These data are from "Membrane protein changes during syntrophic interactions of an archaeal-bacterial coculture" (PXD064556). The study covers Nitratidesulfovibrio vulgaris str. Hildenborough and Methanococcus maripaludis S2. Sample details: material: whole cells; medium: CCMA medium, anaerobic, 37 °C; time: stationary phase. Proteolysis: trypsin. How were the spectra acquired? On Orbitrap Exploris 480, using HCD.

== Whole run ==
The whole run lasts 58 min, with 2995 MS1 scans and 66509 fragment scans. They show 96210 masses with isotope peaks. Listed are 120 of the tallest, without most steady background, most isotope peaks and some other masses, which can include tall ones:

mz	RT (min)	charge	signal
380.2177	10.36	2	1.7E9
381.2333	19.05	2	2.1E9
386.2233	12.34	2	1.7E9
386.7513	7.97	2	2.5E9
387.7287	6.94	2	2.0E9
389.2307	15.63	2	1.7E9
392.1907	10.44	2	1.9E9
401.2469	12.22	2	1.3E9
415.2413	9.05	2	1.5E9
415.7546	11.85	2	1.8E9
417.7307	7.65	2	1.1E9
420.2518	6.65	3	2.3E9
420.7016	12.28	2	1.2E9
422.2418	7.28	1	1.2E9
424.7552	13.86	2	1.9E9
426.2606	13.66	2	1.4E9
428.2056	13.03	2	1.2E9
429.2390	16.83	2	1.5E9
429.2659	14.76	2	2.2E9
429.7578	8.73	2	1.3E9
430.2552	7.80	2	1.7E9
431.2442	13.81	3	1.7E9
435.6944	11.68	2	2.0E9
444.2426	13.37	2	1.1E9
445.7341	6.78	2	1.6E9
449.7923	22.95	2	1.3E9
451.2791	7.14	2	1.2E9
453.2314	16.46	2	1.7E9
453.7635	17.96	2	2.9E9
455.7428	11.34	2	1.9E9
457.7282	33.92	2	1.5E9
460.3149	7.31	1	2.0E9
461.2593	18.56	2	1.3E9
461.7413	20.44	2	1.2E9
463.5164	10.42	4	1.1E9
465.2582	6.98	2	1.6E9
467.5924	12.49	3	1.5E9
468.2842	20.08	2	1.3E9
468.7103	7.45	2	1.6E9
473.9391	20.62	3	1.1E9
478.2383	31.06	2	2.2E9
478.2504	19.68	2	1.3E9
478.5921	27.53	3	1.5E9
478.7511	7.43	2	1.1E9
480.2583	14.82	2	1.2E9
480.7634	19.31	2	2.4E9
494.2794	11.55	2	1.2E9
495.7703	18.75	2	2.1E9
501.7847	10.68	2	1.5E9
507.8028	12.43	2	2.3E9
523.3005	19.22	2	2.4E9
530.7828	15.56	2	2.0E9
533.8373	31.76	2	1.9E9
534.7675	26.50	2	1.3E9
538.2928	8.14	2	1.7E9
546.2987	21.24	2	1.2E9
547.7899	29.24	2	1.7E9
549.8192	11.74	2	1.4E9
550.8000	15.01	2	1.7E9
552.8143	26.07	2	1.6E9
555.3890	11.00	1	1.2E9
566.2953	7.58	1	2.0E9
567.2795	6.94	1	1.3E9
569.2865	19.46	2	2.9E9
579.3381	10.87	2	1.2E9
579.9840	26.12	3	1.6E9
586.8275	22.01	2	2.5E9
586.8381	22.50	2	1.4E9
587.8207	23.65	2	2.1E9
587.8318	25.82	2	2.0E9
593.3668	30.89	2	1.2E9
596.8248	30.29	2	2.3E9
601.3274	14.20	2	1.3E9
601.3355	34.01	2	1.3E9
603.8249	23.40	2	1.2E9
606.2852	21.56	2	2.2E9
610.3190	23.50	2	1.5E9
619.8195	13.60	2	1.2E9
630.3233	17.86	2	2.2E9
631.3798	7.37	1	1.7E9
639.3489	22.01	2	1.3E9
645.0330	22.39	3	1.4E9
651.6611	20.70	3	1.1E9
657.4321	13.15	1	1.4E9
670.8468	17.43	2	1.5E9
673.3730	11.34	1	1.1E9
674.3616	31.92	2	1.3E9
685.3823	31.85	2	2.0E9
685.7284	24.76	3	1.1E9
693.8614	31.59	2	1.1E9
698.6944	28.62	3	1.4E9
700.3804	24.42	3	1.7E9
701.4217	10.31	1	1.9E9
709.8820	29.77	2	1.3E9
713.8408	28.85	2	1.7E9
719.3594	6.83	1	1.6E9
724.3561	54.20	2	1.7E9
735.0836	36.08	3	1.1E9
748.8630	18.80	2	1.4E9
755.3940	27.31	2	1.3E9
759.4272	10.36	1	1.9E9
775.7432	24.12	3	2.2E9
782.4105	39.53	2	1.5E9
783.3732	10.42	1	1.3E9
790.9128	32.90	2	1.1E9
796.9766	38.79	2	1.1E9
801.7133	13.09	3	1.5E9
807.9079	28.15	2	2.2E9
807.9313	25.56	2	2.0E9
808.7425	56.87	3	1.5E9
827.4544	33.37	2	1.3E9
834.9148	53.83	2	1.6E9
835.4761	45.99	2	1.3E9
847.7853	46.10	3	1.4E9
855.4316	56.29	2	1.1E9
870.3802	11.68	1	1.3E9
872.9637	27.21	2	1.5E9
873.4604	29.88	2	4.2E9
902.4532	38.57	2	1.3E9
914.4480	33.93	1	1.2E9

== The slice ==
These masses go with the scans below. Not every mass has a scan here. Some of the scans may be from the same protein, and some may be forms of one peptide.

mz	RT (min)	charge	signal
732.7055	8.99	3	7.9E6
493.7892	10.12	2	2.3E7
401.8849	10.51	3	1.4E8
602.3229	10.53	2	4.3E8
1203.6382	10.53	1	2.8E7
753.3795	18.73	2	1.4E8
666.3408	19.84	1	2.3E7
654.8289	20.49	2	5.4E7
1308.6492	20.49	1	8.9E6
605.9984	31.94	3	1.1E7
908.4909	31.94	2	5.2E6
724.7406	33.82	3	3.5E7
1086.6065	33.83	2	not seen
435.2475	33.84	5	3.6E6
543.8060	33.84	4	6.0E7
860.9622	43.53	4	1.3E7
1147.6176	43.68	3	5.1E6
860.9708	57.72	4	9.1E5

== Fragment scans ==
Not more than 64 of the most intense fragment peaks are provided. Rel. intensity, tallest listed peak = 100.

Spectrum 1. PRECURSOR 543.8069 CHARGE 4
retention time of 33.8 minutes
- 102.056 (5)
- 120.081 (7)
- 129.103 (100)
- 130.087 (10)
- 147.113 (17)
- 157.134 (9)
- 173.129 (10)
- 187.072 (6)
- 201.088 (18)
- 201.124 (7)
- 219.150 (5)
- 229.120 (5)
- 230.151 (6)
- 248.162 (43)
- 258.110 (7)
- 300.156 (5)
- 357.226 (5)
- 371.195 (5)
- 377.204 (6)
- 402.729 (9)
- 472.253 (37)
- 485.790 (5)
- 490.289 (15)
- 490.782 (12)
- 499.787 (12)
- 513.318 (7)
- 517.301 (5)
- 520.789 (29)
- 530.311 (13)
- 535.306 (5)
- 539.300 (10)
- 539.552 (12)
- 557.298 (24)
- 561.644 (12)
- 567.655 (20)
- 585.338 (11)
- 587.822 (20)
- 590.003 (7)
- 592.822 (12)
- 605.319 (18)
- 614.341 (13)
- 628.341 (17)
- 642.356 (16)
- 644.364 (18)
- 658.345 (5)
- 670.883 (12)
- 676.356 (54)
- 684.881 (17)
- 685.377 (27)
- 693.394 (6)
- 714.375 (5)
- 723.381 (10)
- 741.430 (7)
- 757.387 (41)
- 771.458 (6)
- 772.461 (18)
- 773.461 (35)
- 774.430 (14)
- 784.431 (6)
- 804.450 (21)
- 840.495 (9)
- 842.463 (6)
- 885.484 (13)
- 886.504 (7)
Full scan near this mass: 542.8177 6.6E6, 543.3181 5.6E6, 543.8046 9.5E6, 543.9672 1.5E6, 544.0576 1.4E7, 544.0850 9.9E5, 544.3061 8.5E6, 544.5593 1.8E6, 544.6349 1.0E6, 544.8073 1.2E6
Candidate sequences:
1. SIRDLGDKLDAALKADIETK	0.99
Assignments:
y1+ 147.113
y2+ 248.162
y3+ 377.204
y4+ 490.289
y5+ 605.319
y6+ 676.356
y7+ 804.450
y7++ 402.729
y10++ 530.311
y11++ 587.822
y12++ 644.364
y16+++ 567.655
b2+ 201.124
b3+ 357.226
b4+ 472.253
b5+ 585.338
b6+ 642.356
b7+ 757.387
b8+ 885.484
b9++ 499.787
b10++ 557.298
b11++ 592.822
b12++ 628.341
b13++ 684.881
b16+++ 561.644
y1-H2O+ 129.103
y1-NH3+ 130.087
y2-H2O+ 230.151
y6-H2O+ 658.345
y16-NH3++ 842.463
b9-H2O++ 490.782
a2+ 173.129
precursor-H2O++++ 539.300
precursor-NH3++++ 539.552
internal DA 187.072
internal DL 229.120
internal DAA 258.110
internal LDA 300.156
internal LDAA 371.195
imm. E 102.056
b13++ M+1 685.377

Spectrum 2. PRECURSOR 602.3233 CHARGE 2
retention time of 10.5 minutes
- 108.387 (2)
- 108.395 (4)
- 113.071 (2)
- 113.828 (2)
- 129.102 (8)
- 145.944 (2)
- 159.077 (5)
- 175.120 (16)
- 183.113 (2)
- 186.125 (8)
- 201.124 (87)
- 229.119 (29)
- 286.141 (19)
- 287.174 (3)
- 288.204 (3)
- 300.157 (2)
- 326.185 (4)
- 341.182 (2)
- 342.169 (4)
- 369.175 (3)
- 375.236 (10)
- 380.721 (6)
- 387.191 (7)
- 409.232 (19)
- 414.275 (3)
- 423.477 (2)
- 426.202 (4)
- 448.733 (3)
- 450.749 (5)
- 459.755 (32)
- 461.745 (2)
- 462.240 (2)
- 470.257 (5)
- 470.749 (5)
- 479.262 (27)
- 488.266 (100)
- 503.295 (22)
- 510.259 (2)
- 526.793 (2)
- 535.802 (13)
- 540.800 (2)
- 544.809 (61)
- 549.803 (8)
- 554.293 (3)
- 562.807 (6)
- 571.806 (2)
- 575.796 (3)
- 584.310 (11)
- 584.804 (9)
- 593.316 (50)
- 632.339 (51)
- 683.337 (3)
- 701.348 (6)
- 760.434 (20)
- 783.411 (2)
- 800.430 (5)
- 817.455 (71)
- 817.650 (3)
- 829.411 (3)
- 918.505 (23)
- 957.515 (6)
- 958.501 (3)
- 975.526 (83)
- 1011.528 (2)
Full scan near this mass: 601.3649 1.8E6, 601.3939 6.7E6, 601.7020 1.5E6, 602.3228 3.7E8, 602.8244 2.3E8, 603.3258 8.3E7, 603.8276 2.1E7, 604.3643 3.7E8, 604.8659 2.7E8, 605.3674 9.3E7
Candidate sequences:
1. DLGTGKEQSIR	0.99
Assignments:
y1+ 175.120
y2+ 288.204
y3+ 375.236
y4+ 503.295
y5+ 632.339
y6+ 760.434
y6++ 380.721
y7+ 817.455
y7++ 409.232
y8+ 918.505
y8++ 459.755
y9+ 975.526
y9++ 488.266
y10++ 544.809
b2+ 229.119
b3+ 286.141
b4+ 387.191
b7+ 701.348
b8+ 829.411
y7-NH3+ 800.430
y8-H2O++ 450.749
y9-H2O+ 957.515
y9-NH3+ 958.501
y9-H2O++ 479.262
y10-H2O++ 535.802
b4-H2O+ 369.175
b5-H2O+ 426.202
b6-H2O+ 554.293
b7-H2O+ 683.337
b7-H2O++ 342.169
a2+ 201.124
precursor-H2O++ 593.316
internal GT 159.077
internal GK 186.125
internal TGK 287.174

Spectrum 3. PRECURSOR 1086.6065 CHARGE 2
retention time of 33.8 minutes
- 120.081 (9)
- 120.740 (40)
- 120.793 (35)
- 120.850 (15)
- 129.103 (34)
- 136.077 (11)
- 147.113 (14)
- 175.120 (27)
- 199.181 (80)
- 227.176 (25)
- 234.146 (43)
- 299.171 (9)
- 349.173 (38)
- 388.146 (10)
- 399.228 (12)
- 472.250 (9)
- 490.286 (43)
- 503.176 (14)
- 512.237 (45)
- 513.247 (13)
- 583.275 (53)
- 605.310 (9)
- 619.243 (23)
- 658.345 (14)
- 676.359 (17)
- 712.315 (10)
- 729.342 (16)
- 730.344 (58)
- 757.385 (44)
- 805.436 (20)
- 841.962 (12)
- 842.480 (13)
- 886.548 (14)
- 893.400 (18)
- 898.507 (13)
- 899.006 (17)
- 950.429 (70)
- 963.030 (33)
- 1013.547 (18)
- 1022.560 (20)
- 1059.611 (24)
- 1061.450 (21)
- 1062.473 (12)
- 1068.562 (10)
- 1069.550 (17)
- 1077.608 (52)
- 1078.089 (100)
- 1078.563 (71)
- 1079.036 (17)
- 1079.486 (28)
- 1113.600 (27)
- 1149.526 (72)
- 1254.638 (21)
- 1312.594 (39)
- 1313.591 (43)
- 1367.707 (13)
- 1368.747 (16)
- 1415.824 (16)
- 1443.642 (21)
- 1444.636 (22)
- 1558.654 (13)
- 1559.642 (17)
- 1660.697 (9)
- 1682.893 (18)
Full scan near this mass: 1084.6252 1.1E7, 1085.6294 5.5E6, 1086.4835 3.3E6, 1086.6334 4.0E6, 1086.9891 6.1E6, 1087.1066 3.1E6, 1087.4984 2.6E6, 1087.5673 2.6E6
Same neutral mass as scan 1, in a different charge state and at about the same time. Shared peaks include that scan's b4+, b7+, y1+, y4+, y5+ and y6+.
Candidate sequences:
1. SIRDLGDKLDAALKADIETK	0.99
Assignments:
y1+ 147.113
y4+ 490.286
y5+ 605.310
y6+ 676.359
y10+ 1059.611
y13+ 1415.824
b4+ 472.250
b7+ 757.385
b10+ 1113.600
b13+ 1368.747
b16+ 1682.893
b16++ 841.962
b17++ 898.507
b18++ 963.030
b19++ 1013.547
y1-H2O+ 129.103
y6-H2O+ 658.345
precursor-H2O++ 1077.608
precursor-NH3++ 1078.089
b17++ M+1 899.006
Likely co-fragmented peptide: IIGDNTDMYAQGYFAYDSK (2+, m/z 1086.49): b2+ 227.176, y2+ 234.146, y3+ 349.173, b4+ 399.228, y4+ 512.237, y5+ 583.275, b7+ 729.342, y6+ 730.344, y8+ 950.429, y10+ 1149.526, y11+ 1312.594, y13+ 1558.654

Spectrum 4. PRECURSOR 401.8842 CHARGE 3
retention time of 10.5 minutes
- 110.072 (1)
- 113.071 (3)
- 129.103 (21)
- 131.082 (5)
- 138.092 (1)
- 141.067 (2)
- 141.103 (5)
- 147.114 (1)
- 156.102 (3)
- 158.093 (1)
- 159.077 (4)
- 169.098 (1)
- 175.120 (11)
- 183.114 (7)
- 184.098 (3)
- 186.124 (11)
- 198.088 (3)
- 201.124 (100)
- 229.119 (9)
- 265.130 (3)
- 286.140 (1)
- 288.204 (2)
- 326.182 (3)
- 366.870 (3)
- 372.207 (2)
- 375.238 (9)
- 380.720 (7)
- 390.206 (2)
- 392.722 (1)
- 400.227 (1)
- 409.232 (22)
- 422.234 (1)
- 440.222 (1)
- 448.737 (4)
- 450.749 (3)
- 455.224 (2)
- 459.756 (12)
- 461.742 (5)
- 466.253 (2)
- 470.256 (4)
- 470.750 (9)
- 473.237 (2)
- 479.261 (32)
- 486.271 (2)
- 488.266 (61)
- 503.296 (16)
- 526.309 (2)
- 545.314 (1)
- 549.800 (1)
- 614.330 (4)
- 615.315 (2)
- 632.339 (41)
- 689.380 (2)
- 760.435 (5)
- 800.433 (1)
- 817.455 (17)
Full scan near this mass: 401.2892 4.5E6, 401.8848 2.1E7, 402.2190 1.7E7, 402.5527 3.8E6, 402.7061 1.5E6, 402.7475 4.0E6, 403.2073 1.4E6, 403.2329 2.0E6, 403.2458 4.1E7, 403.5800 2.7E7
Same neutral mass as scan 2, in a different charge state and at about the same time. The peaks in common include that scan's y4+, y5+, y6+, y6++, y7+, y7++, y8++ and y9++.
Candidate sequences:
1. DLGTGKEQSIR	0.99
Assignments:
y1+ 175.120
y2+ 288.204
y3+ 375.238
y4+ 503.296
y5+ 632.339
y6+ 760.435
y6++ 380.720
y7+ 817.455
y7++ 409.232
y8++ 459.756
y9++ 488.266
b2+ 229.119
b3+ 286.140
y1-NH3+ 158.093
y4-NH3+ 486.271
y5-H2O+ 614.330
y5-NH3+ 615.315
y6-NH3++ 372.207
y7-NH3+ 800.433
y7-H2O++ 400.227
y8-H2O++ 450.749
y9-H2O++ 479.261
a2+ 201.124
internal GT-CO 131.082
internal GT-H2O 141.067
internal GT 159.077
internal GK 186.124
internal KEQS 473.237

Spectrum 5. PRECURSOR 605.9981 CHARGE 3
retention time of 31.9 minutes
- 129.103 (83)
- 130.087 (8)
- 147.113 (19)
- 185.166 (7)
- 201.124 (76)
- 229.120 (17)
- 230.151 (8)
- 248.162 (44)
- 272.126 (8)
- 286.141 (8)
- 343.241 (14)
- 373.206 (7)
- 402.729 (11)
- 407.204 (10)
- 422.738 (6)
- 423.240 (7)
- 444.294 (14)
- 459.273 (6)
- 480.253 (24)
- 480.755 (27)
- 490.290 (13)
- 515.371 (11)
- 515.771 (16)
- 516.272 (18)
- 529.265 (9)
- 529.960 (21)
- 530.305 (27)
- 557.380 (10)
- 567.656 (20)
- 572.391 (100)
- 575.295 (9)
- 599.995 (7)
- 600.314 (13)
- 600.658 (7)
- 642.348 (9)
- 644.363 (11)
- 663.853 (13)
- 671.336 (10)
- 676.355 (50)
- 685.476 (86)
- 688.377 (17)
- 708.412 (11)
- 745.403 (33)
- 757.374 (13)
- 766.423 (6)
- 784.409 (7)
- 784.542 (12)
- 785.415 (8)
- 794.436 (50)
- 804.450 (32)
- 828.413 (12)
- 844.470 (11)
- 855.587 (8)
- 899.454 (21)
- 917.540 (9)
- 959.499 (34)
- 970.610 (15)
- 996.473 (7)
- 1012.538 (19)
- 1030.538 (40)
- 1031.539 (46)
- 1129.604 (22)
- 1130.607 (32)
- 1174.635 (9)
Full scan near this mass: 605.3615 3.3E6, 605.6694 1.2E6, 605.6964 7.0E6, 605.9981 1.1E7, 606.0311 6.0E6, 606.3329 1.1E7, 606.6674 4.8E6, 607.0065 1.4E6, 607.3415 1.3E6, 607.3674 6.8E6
Relative to scan 3, the neutral mass is about 356.23 Da lighter. The peaks in common include scan 3's y1+, y4+ and y6+. Shifted by that mass, divided by the ion's charge: scan 3's b10+ to 757.374 (b7+ here), b13+ to 1012.538 (b10+ here), b16++ to 663.853 (b13++ here).
Candidate sequences:
1. DLGDKLDAALKADIETK	0.99
Assignments:
y1+ 147.113
y2+ 248.162
y4+ 490.290
y6+ 676.355
y7+ 804.450
y7++ 402.729
y8+ 917.540
y8++ 459.273
y10++ 530.305
y11+ 1174.635
y12++ 644.363
y13++ 708.412
y15++ 794.436
y15+++ 529.960
y16+++ 567.656
b2+ 229.120
b3+ 286.141
b5+ 529.265
b6+ 642.348
b7+ 757.374
b8+ 828.413
b9+ 899.454
b10+ 1012.538
b13++ 663.853
y1-H2O+ 129.103
y1-NH3+ 130.087
y2-H2O+ 230.151
a2+ 201.124
precursor-H2O+++ 599.995
Likely co-fragmented peptide: SYRPALGVDAVIGVLRK (3+, m/z 605.36): b3+ 407.204, y4+ 515.371, y5+ 572.391, b5+ 575.295, y6+ 685.476, b6+ 688.377, b7+ 745.403, y7+ 784.542, b8+ 844.470, y8+ 855.587, b9+ 959.499, y9+ 970.610, b10+ 1030.538, b11+ 1129.604

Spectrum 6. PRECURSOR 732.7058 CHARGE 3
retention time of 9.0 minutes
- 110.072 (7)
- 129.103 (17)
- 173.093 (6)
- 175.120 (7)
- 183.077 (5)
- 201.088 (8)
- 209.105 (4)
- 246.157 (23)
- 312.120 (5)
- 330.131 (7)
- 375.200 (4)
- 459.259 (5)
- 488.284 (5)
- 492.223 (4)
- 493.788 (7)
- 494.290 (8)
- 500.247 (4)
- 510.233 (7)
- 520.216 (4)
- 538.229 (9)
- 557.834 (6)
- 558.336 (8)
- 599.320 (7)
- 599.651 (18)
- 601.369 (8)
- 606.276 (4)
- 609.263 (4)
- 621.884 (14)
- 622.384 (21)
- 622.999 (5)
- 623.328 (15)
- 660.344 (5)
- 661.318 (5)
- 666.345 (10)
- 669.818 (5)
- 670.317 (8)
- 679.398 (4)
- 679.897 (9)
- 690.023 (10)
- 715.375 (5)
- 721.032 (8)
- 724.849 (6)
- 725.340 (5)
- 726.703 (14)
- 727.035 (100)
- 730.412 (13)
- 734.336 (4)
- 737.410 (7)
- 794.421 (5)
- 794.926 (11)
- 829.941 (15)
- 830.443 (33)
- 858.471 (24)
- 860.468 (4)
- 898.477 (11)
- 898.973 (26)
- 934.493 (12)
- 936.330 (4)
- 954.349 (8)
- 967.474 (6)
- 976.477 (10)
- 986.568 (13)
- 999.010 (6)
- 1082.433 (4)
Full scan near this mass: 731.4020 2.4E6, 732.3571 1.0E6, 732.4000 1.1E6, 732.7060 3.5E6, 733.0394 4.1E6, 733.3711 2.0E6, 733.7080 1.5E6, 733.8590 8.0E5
Candidate sequences:
1. EAEAHADDDKKKQELIEAR	0.99
Assignments:
y1+ 175.120
y2+ 246.157
y3+ 375.200
y4+ 488.284
y5+ 601.369
y6+ 730.412
y7+ 858.471
y8+ 986.568
y8++ 493.788
y9++ 557.834
y10++ 621.884
y11++ 679.398
y13++ 794.421
y14++ 829.941
y15++ 898.477
y16+++ 622.999
b2+ 201.088
b3+ 330.131
b5+ 538.229
b6+ 609.263
b9+ 954.349
b10+ 1082.433
b12++ 669.818
b2-H2O+ 183.077
b3-H2O+ 312.120
b5-H2O+ 520.216
b9-H2O+ 936.330
b13-H2O++ 724.849
b13-NH3++ 725.340
b17-NH3++ 967.474
a2+ 173.093
a5+ 510.233
precursor-H2O+++ 726.703
precursor-NH3+++ 727.035
internal AH 209.105
imm. H 110.072
y8++ M+1 494.290
y9++ M+1 558.336

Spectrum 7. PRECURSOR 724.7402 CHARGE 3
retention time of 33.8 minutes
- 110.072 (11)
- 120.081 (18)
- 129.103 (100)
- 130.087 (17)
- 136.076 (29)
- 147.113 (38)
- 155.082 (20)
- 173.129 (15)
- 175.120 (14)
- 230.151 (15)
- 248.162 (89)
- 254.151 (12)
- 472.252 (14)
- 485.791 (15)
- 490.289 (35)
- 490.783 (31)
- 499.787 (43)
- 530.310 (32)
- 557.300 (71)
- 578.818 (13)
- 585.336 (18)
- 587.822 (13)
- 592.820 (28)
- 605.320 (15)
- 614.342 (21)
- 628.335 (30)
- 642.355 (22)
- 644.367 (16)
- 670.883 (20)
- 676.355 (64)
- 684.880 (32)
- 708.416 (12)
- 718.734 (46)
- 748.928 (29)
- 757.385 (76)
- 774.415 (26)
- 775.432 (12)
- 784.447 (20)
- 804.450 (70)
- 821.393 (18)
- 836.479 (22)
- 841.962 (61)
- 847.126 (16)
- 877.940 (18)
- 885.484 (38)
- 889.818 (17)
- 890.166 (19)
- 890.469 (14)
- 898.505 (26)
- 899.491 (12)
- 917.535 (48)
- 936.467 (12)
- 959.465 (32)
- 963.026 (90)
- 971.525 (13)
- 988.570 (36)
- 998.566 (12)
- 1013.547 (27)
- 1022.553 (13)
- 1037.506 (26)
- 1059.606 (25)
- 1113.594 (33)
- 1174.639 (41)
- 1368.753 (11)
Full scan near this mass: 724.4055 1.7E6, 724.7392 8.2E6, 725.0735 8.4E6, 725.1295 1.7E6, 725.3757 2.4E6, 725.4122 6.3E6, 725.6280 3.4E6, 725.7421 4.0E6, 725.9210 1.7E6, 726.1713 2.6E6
Same neutral mass as scan 1, at another charge and at about the same time. The peaks in common include scan 1's y2+, y4+, y5+, y6+, y7+, y10++, y11++ and y12++.
Candidate sequences:
1. SIRDLGDKLDAALKADIETK	0.99
Assignments:
y1+ 147.113
y2+ 248.162
y4+ 490.289
y5+ 605.320
y6+ 676.355
y7+ 804.450
y8+ 917.535
y9+ 988.570
y10+ 1059.606
y10++ 530.310
y11+ 1174.639
y11++ 587.822
y12++ 644.367
y13++ 708.416
b4+ 472.252
b5+ 585.336
b6+ 642.355
b7+ 757.385
b8+ 885.484
b9+ 998.566
b9++ 499.787
b10+ 1113.594
b10++ 557.300
b11++ 592.820
b12++ 628.335
b13+ 1368.753
b13++ 684.880
b14++ 748.928
b15++ 784.447
b16++ 841.962
b17++ 898.505
b18++ 963.026
b19++ 1013.547
y1-H2O+ 129.103
y1-NH3+ 130.087
y2-H2O+ 230.151
y11-H2O++ 578.818
y17-H2O++ 899.491
b9-H2O++ 490.783
a2+ 173.129
precursor-H2O+++ 718.734

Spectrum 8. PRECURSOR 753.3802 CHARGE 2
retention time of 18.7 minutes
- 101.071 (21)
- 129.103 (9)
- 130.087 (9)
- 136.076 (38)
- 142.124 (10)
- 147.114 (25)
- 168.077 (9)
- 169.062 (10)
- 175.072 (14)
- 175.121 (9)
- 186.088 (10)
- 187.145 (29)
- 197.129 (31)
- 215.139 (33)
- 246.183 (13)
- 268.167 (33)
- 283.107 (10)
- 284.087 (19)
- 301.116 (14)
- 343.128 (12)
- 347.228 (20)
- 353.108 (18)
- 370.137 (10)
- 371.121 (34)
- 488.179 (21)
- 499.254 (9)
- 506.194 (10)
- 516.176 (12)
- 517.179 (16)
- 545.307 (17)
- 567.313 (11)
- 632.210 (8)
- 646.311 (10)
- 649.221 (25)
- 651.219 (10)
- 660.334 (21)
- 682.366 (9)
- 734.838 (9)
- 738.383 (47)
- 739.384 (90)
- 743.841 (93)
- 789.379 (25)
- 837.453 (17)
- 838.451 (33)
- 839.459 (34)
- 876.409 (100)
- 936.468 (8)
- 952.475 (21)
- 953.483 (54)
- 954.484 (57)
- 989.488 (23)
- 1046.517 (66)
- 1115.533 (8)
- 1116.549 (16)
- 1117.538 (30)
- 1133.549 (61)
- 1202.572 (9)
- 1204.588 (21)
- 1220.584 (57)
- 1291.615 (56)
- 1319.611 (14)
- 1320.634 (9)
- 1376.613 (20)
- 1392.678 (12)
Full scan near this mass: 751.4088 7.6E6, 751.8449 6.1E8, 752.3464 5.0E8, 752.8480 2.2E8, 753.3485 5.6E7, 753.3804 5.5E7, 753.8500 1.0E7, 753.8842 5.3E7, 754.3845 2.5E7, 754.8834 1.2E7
Candidate sequences:
1. ITASSGLSEDEIQR	0.99
Assignments:
y1+ 175.121
y4+ 545.307
y5+ 660.334
y6+ 789.379
y7+ 876.409
y8+ 989.488
y9+ 1046.517
y10+ 1133.549
y11+ 1220.584
y12+ 1291.615
y12++ 646.311
y13+ 1392.678
b2+ 215.139
y10-H2O+ 1115.533
y11-H2O+ 1202.572
b2-H2O+ 197.129
b3-H2O+ 268.167
b6-H2O+ 499.254
a2+ 187.145
imm. Q 101.071
Likely co-fragmented peptide: QGDSYDVGNGYTVK (2+, m/z 751.84): y1+ 147.114, b2+ 186.088, y2+ 246.183, b3+ 301.116, y3+ 347.228, y5+ 567.313, y7+ 738.383, y8+ 837.453, y9+ 952.475

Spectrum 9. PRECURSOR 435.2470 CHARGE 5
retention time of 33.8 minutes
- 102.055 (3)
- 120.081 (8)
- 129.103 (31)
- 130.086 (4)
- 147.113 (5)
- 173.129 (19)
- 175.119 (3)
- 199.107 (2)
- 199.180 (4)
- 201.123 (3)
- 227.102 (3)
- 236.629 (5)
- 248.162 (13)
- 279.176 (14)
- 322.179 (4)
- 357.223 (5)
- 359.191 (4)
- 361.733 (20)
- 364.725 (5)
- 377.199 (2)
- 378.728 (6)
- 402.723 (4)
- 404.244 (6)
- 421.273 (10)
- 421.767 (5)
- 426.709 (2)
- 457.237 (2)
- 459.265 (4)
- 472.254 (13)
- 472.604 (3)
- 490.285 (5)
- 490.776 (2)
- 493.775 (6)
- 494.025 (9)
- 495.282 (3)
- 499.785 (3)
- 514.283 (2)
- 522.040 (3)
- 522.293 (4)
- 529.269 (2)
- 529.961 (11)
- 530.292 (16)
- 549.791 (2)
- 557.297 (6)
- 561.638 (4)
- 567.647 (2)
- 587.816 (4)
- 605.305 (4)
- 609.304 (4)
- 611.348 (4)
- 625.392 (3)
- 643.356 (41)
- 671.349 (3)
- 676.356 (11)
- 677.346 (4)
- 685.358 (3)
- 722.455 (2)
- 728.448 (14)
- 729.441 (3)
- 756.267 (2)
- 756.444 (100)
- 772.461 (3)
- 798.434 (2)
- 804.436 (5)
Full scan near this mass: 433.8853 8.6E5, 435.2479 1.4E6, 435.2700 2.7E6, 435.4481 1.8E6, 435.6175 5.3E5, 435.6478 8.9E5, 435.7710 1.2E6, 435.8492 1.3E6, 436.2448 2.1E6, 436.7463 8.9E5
The same neutral mass as scan 1, in a different charge state and at about the same time. Recurring here: scan 1's y3+, y4+, y5+, y6+, y7+, y7++, y11++ and y16+++.
Candidate sequences:
1. SIRDLGDKLDAALKADIETK	0.99
Assignments:
y1+ 147.113
y2+ 248.162
y3+ 377.199
y4+ 490.285
y5+ 605.305
y6+ 676.356
y7+ 804.436
y7++ 402.723
y8++ 459.265
y11++ 587.816
y13+++ 472.604
y15+++ 529.961
y16+++ 567.647
b2+ 201.123
b3+ 357.223
b4+ 472.254
b4++ 236.629
b9++ 499.785
b10++ 557.297
b16+++ 561.638
y1-H2O+ 129.103
y1-NH3+ 130.086
y3-H2O+ 359.191
b9-H2O++ 490.776
a2+ 173.129
imm. E 102.055
y15+++ M+1 530.292

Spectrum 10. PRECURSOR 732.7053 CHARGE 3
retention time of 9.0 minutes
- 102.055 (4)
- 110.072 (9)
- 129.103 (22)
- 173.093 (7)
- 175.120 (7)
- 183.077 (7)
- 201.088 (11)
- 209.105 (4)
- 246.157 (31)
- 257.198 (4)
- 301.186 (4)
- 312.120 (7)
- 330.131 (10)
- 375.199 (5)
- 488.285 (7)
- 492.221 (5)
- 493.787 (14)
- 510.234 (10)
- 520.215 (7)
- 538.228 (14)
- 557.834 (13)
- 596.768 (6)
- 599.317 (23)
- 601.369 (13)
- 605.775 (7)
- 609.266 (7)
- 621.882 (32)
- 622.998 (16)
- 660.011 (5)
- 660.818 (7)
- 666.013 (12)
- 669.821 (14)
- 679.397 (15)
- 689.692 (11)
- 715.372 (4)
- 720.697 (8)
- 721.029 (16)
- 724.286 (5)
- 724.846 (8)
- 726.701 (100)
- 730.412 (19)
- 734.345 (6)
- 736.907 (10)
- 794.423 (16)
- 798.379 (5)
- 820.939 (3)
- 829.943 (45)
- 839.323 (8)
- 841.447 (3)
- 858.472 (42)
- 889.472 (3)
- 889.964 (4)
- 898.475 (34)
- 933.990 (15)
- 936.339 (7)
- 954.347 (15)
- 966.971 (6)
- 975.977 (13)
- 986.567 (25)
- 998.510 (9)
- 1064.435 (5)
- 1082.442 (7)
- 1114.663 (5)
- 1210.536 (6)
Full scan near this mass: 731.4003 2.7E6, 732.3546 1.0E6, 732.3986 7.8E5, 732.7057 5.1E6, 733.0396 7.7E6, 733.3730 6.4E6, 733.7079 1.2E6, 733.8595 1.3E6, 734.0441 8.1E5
Same precursor as scan 6 and at about the same time. Shared peaks include scan 6's y8++, y9++, y10++, y11++, y13++, y14++, y15++ and y16+++.
Candidate sequences:
1. EAEAHADDDKKKQELIEAR	0.99
Assignments:
y1+ 175.120
y2+ 246.157
y3+ 375.199
y4+ 488.285
y5+ 601.369
y5++ 301.186
y6+ 730.412
y7+ 858.472
y8+ 986.567
y8++ 493.787
y9+ 1114.663
y9++ 557.834
y10++ 621.882
y11++ 679.397
y12++ 736.907
y13++ 794.423
y14++ 829.943
y15++ 898.475
y16++ 933.990
y16+++ 622.998
y17++ 998.510
y17+++ 666.013
y18+++ 689.692
b2+ 201.088
b3+ 330.131
b5+ 538.228
b6+ 609.266
b7+ 724.286
b8+ 839.323
b9+ 954.347
b10+ 1082.442
b11+ 1210.536
b11++ 605.775
b12++ 669.821
b14++ 798.379
b17++ 975.977
y7-NH3+ 841.447
y14-H2O++ 820.939
y15-H2O++ 889.472
y15-NH3++ 889.964
b2-H2O+ 183.077
b3-H2O+ 312.120
b5-H2O+ 520.215
b9-H2O+ 936.339
b10-H2O+ 1064.435
b11-H2O++ 596.768
b12-H2O++ 660.818
b13-H2O++ 724.846
b17-H2O++ 966.971
a1+ 102.055
a2+ 173.093
a5+ 510.234
precursor-H2O+++ 726.701
internal AH 209.105
internal KK 257.198
imm. H 110.072

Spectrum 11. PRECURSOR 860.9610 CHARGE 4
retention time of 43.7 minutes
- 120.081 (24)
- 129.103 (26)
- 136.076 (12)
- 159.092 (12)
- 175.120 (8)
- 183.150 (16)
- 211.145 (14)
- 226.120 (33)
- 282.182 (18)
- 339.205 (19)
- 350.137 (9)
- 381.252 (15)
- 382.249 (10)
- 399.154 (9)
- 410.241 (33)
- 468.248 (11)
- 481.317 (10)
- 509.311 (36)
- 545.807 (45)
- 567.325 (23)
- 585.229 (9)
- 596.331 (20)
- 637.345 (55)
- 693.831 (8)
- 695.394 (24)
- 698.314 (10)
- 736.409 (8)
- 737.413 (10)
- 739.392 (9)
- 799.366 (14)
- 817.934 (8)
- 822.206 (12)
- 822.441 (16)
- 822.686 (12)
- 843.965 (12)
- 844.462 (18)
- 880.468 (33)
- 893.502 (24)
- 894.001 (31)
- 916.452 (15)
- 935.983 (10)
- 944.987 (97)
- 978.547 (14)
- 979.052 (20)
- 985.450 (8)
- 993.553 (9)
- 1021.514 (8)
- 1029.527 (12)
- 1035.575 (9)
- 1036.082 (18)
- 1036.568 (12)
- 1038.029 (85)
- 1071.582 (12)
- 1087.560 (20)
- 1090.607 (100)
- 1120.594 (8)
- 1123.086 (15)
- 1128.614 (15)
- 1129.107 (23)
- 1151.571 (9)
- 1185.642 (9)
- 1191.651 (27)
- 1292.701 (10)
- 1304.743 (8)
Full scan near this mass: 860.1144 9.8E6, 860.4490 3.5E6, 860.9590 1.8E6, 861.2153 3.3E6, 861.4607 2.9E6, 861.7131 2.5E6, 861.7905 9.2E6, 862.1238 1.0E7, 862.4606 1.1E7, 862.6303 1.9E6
Candidate sequences:
1. GVPQIEVSFDIDANGIVNVAAKDLGTGKEQSIR	0.60
Assignments:
y1+ 175.120
y14++ 737.413
y16++ 843.965
y17++ 893.502
y19++ 978.547
y20++ 1035.575
y22++ 1128.614
y10-NH3+ 1071.582
y11-H2O+ 1185.642
a2+ 129.103
imm. F 120.081
y16++ M+1 844.462
y17++ M+1 894.001
y19++ M+1 979.052
y20++ M+1 1036.082
y22++ M+1 1129.107
Likely co-fragmented peptide: GAPLAVWPEGDWLTPLGSVPVHER (3+, m/z 861.79): b3+ 226.120, b4+ 339.205, b5+ 410.241, b6+ 509.311, y5+ 637.345, b7+ 695.394, y8+ 880.468, y9+ 993.553, y10+ 1090.607, y11+ 1191.651, y12+ 1304.743

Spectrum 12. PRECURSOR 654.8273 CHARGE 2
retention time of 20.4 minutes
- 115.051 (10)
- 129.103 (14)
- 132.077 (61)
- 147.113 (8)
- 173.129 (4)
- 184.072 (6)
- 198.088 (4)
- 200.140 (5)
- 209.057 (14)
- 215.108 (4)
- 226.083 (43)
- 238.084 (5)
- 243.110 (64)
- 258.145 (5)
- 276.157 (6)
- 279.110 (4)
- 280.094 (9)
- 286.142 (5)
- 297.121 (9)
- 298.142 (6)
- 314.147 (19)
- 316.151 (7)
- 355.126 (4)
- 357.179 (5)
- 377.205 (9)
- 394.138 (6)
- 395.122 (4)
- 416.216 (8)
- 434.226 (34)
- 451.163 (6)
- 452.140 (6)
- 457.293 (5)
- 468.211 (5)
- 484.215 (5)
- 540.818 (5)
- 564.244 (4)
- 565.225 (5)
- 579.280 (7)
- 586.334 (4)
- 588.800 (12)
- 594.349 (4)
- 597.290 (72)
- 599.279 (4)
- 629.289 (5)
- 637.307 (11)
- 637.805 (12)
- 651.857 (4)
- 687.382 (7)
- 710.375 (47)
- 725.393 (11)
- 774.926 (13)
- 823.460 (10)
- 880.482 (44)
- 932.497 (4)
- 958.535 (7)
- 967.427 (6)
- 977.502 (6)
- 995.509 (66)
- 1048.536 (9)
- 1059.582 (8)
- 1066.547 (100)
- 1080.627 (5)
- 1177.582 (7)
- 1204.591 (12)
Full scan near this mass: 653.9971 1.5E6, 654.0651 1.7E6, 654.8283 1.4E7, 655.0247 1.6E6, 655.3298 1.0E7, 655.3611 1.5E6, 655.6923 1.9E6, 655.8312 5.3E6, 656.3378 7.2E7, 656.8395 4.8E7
Candidate sequences:
1. NQADGLIYGTEK	0.99
Assignments:
y1+ 147.113
y2+ 276.157
y3+ 377.205
y4+ 434.226
y5+ 597.290
y6+ 710.375
y7+ 823.460
y8+ 880.482
y9+ 995.509
y10+ 1066.547
b2+ 243.110
b3+ 314.147
b6+ 599.279
y1-H2O+ 129.103
y2-H2O+ 258.145
y4-H2O+ 416.216
y5-H2O+ 579.280
y9-H2O+ 977.502
y10-H2O+ 1048.536
y11-NH3+ 1177.582
y11-H2O++ 588.800
b2-NH3+ 226.083
b3-NH3+ 297.121
internal DGL 286.142
internal ADGL 357.179

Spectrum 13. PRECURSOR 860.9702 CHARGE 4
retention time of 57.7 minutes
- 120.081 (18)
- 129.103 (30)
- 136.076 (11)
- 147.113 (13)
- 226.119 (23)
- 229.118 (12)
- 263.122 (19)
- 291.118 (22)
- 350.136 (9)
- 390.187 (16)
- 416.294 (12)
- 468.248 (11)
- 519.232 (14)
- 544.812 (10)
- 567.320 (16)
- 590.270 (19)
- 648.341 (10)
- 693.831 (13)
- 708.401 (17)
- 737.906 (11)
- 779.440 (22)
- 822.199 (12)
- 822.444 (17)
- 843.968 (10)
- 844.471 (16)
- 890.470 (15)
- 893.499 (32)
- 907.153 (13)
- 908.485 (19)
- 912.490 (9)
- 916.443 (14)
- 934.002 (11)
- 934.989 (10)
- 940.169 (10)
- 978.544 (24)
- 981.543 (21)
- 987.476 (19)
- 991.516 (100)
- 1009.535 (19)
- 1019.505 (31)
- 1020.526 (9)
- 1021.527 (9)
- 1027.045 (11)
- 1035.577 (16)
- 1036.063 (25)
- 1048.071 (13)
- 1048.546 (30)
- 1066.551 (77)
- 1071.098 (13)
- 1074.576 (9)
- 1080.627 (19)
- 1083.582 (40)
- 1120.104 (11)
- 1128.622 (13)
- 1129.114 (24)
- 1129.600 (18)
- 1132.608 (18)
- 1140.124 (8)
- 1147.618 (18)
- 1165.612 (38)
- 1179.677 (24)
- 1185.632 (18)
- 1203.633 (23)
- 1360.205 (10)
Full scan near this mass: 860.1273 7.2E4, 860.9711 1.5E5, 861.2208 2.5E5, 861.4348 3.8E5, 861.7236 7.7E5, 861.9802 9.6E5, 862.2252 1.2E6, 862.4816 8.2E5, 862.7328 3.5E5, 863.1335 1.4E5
Candidate sequences:
1. GVPQIEVSFDIDANGIVNVAAKDLGTGKEQSIR	0.90
Assignments:
y10++ 544.812
y11+ 1203.633
y16++ 843.968
y17++ 893.499
y19++ 978.544
y20++ 1035.577
y21++ 1071.098
y22++ 1128.622
y29+++ 1020.526
b11+ 1185.632
y20-NH3++ 1027.045
y22-NH3++ 1120.104
a2+ 129.103
precursor+++ 1147.618
imm. F 120.081
y16++ M+1 844.471
y22++ M+1 1129.114
Likely co-fragmented peptide: IPLLGQEMVVVKLDTDDDLAIVGTEAYEGVIK (4+, m/z 861.72): y1+ 147.113, y6+ 708.401, y7+ 779.440, y8+ 908.485, y9+ 1009.535, y10+ 1066.551, b10+ 1080.627, y11+ 1165.612

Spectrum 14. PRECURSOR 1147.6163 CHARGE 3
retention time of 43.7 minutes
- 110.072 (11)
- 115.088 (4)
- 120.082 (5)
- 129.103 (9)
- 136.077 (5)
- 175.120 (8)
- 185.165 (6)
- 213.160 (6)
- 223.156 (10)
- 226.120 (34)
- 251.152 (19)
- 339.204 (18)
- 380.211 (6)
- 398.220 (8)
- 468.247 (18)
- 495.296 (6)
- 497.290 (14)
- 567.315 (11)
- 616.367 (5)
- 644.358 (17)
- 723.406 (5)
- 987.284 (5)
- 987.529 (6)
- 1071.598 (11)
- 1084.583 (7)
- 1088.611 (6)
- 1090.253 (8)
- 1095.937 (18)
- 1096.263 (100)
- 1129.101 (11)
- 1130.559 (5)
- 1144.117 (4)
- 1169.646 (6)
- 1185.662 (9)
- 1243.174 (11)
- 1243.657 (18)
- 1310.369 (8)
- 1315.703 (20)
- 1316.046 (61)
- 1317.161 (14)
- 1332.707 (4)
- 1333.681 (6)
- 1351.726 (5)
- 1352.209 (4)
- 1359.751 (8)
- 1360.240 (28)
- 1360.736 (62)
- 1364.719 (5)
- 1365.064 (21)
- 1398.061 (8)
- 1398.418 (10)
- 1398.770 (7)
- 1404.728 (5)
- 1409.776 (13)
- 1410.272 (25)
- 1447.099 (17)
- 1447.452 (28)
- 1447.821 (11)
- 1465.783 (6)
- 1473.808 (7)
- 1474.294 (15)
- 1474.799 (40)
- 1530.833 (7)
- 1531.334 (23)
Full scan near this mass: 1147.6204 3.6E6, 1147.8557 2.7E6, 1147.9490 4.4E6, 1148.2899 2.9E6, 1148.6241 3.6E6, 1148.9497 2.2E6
Candidate sequences:
1. GVPQIEVSFDIDANGIVNVAAKDLGTGKEQSIR	0.60
Assignments:
y1+ 175.120
y10+ 1088.611
y14+ 1473.808
b5+ 495.296
b7+ 723.406
a2+ 129.103
imm. F 120.082

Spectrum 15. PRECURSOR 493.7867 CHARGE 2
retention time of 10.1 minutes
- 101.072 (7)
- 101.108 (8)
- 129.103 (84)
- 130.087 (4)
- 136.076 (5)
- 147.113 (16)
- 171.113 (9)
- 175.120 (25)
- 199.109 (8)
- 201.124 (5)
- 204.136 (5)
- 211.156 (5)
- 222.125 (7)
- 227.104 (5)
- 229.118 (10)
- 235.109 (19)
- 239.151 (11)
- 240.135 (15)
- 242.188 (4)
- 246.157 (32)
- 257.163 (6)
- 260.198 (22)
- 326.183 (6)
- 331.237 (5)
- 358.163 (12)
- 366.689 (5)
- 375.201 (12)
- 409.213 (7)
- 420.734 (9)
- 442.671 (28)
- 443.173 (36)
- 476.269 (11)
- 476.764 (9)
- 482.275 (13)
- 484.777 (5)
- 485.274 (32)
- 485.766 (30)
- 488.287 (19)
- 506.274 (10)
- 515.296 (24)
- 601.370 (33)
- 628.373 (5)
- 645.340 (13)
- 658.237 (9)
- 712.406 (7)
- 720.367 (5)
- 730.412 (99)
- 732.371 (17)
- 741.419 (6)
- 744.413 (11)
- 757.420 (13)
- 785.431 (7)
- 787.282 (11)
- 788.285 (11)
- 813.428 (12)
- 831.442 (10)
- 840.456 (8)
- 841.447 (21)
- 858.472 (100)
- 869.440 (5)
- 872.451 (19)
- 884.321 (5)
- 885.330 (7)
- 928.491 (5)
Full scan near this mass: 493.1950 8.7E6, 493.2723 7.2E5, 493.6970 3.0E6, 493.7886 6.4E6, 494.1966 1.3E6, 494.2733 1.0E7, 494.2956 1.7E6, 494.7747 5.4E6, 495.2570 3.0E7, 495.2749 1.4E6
Compared with scan 10, this peptide measures about 1209.54 Da lighter. Shared peaks include scan 10's y1+, y2+, y3+, y4+, y5+, y6+ and y7+.
Candidate sequences:
1. KQELIEAR	0.99
Assignments:
y1+ 175.120
y2+ 246.157
y3+ 375.201
y4+ 488.287
y5+ 601.370
y6+ 730.412
y7+ 858.472
b2+ 257.163
b6+ 741.419
y6-H2O+ 712.406
y7-H2O+ 840.456
y7-NH3+ 841.447
y7-H2O++ 420.734
b2-H2O+ 239.151
b2-NH3+ 240.135
a1+ 101.108
precursor-H2O++ 484.777
precursor-NH3++ 485.274
imm. Q 101.072
Likely co-fragmented peptide: IDEIPRDK (2+, m/z 493.27): y1+ 147.113, b2+ 229.118, b3+ 358.163, y4+ 515.296, y6+ 757.420, y7+ 872.451

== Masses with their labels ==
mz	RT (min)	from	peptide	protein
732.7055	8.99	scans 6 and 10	EAEAHADDDKKKQELIEAR	dnaK
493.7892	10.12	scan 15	KQELIEAR	dnaK
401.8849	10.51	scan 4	DLGTGKEQSIR	dnaK
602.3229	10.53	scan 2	DLGTGKEQSIR	dnaK
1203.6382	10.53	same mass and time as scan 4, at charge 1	DLGTGKEQSIR	dnaK
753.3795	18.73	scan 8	ITASSGLSEDEIQR	dnaK
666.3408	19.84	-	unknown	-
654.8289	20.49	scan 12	NQADGLIYGTEK	dnaK
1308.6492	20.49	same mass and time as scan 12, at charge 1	NQADGLIYGTEK	dnaK
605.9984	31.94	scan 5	DLGDKLDAALKADIETK	dnaK
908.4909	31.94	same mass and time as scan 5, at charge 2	DLGDKLDAALKADIETK	dnaK
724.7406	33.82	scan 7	SIRDLGDKLDAALKADIETK	dnaK
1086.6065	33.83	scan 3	SIRDLGDKLDAALKADIETK	dnaK
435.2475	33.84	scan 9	SIRDLGDKLDAALKADIETK	dnaK
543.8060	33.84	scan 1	SIRDLGDKLDAALKADIETK	dnaK
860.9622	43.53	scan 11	GVPQIEVSFDIDANGIVNVAAKDLGTGKEQSIR (uncertain)	dnaK, if the peptide is right
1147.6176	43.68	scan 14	GVPQIEVSFDIDANGIVNVAAKDLGTGKEQSIR (uncertain)	dnaK, if the peptide is right
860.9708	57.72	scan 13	GVPQIEVSFDIDANGIVNVAAKDLGTGKEQSIR	dnaK

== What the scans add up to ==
- Scans 1, 2, 3, 4, 5, 6, 7, 8, 9, 10, 12, 13 and 15: 8 peptides of Chaperone protein DnaK (dnaK, Q72DW8, Nitratidesulfovibrio vulgaris). These scans cover residues 463-509 and 513-563 of its 636 residues. Scans 11 and 14 may belong here too.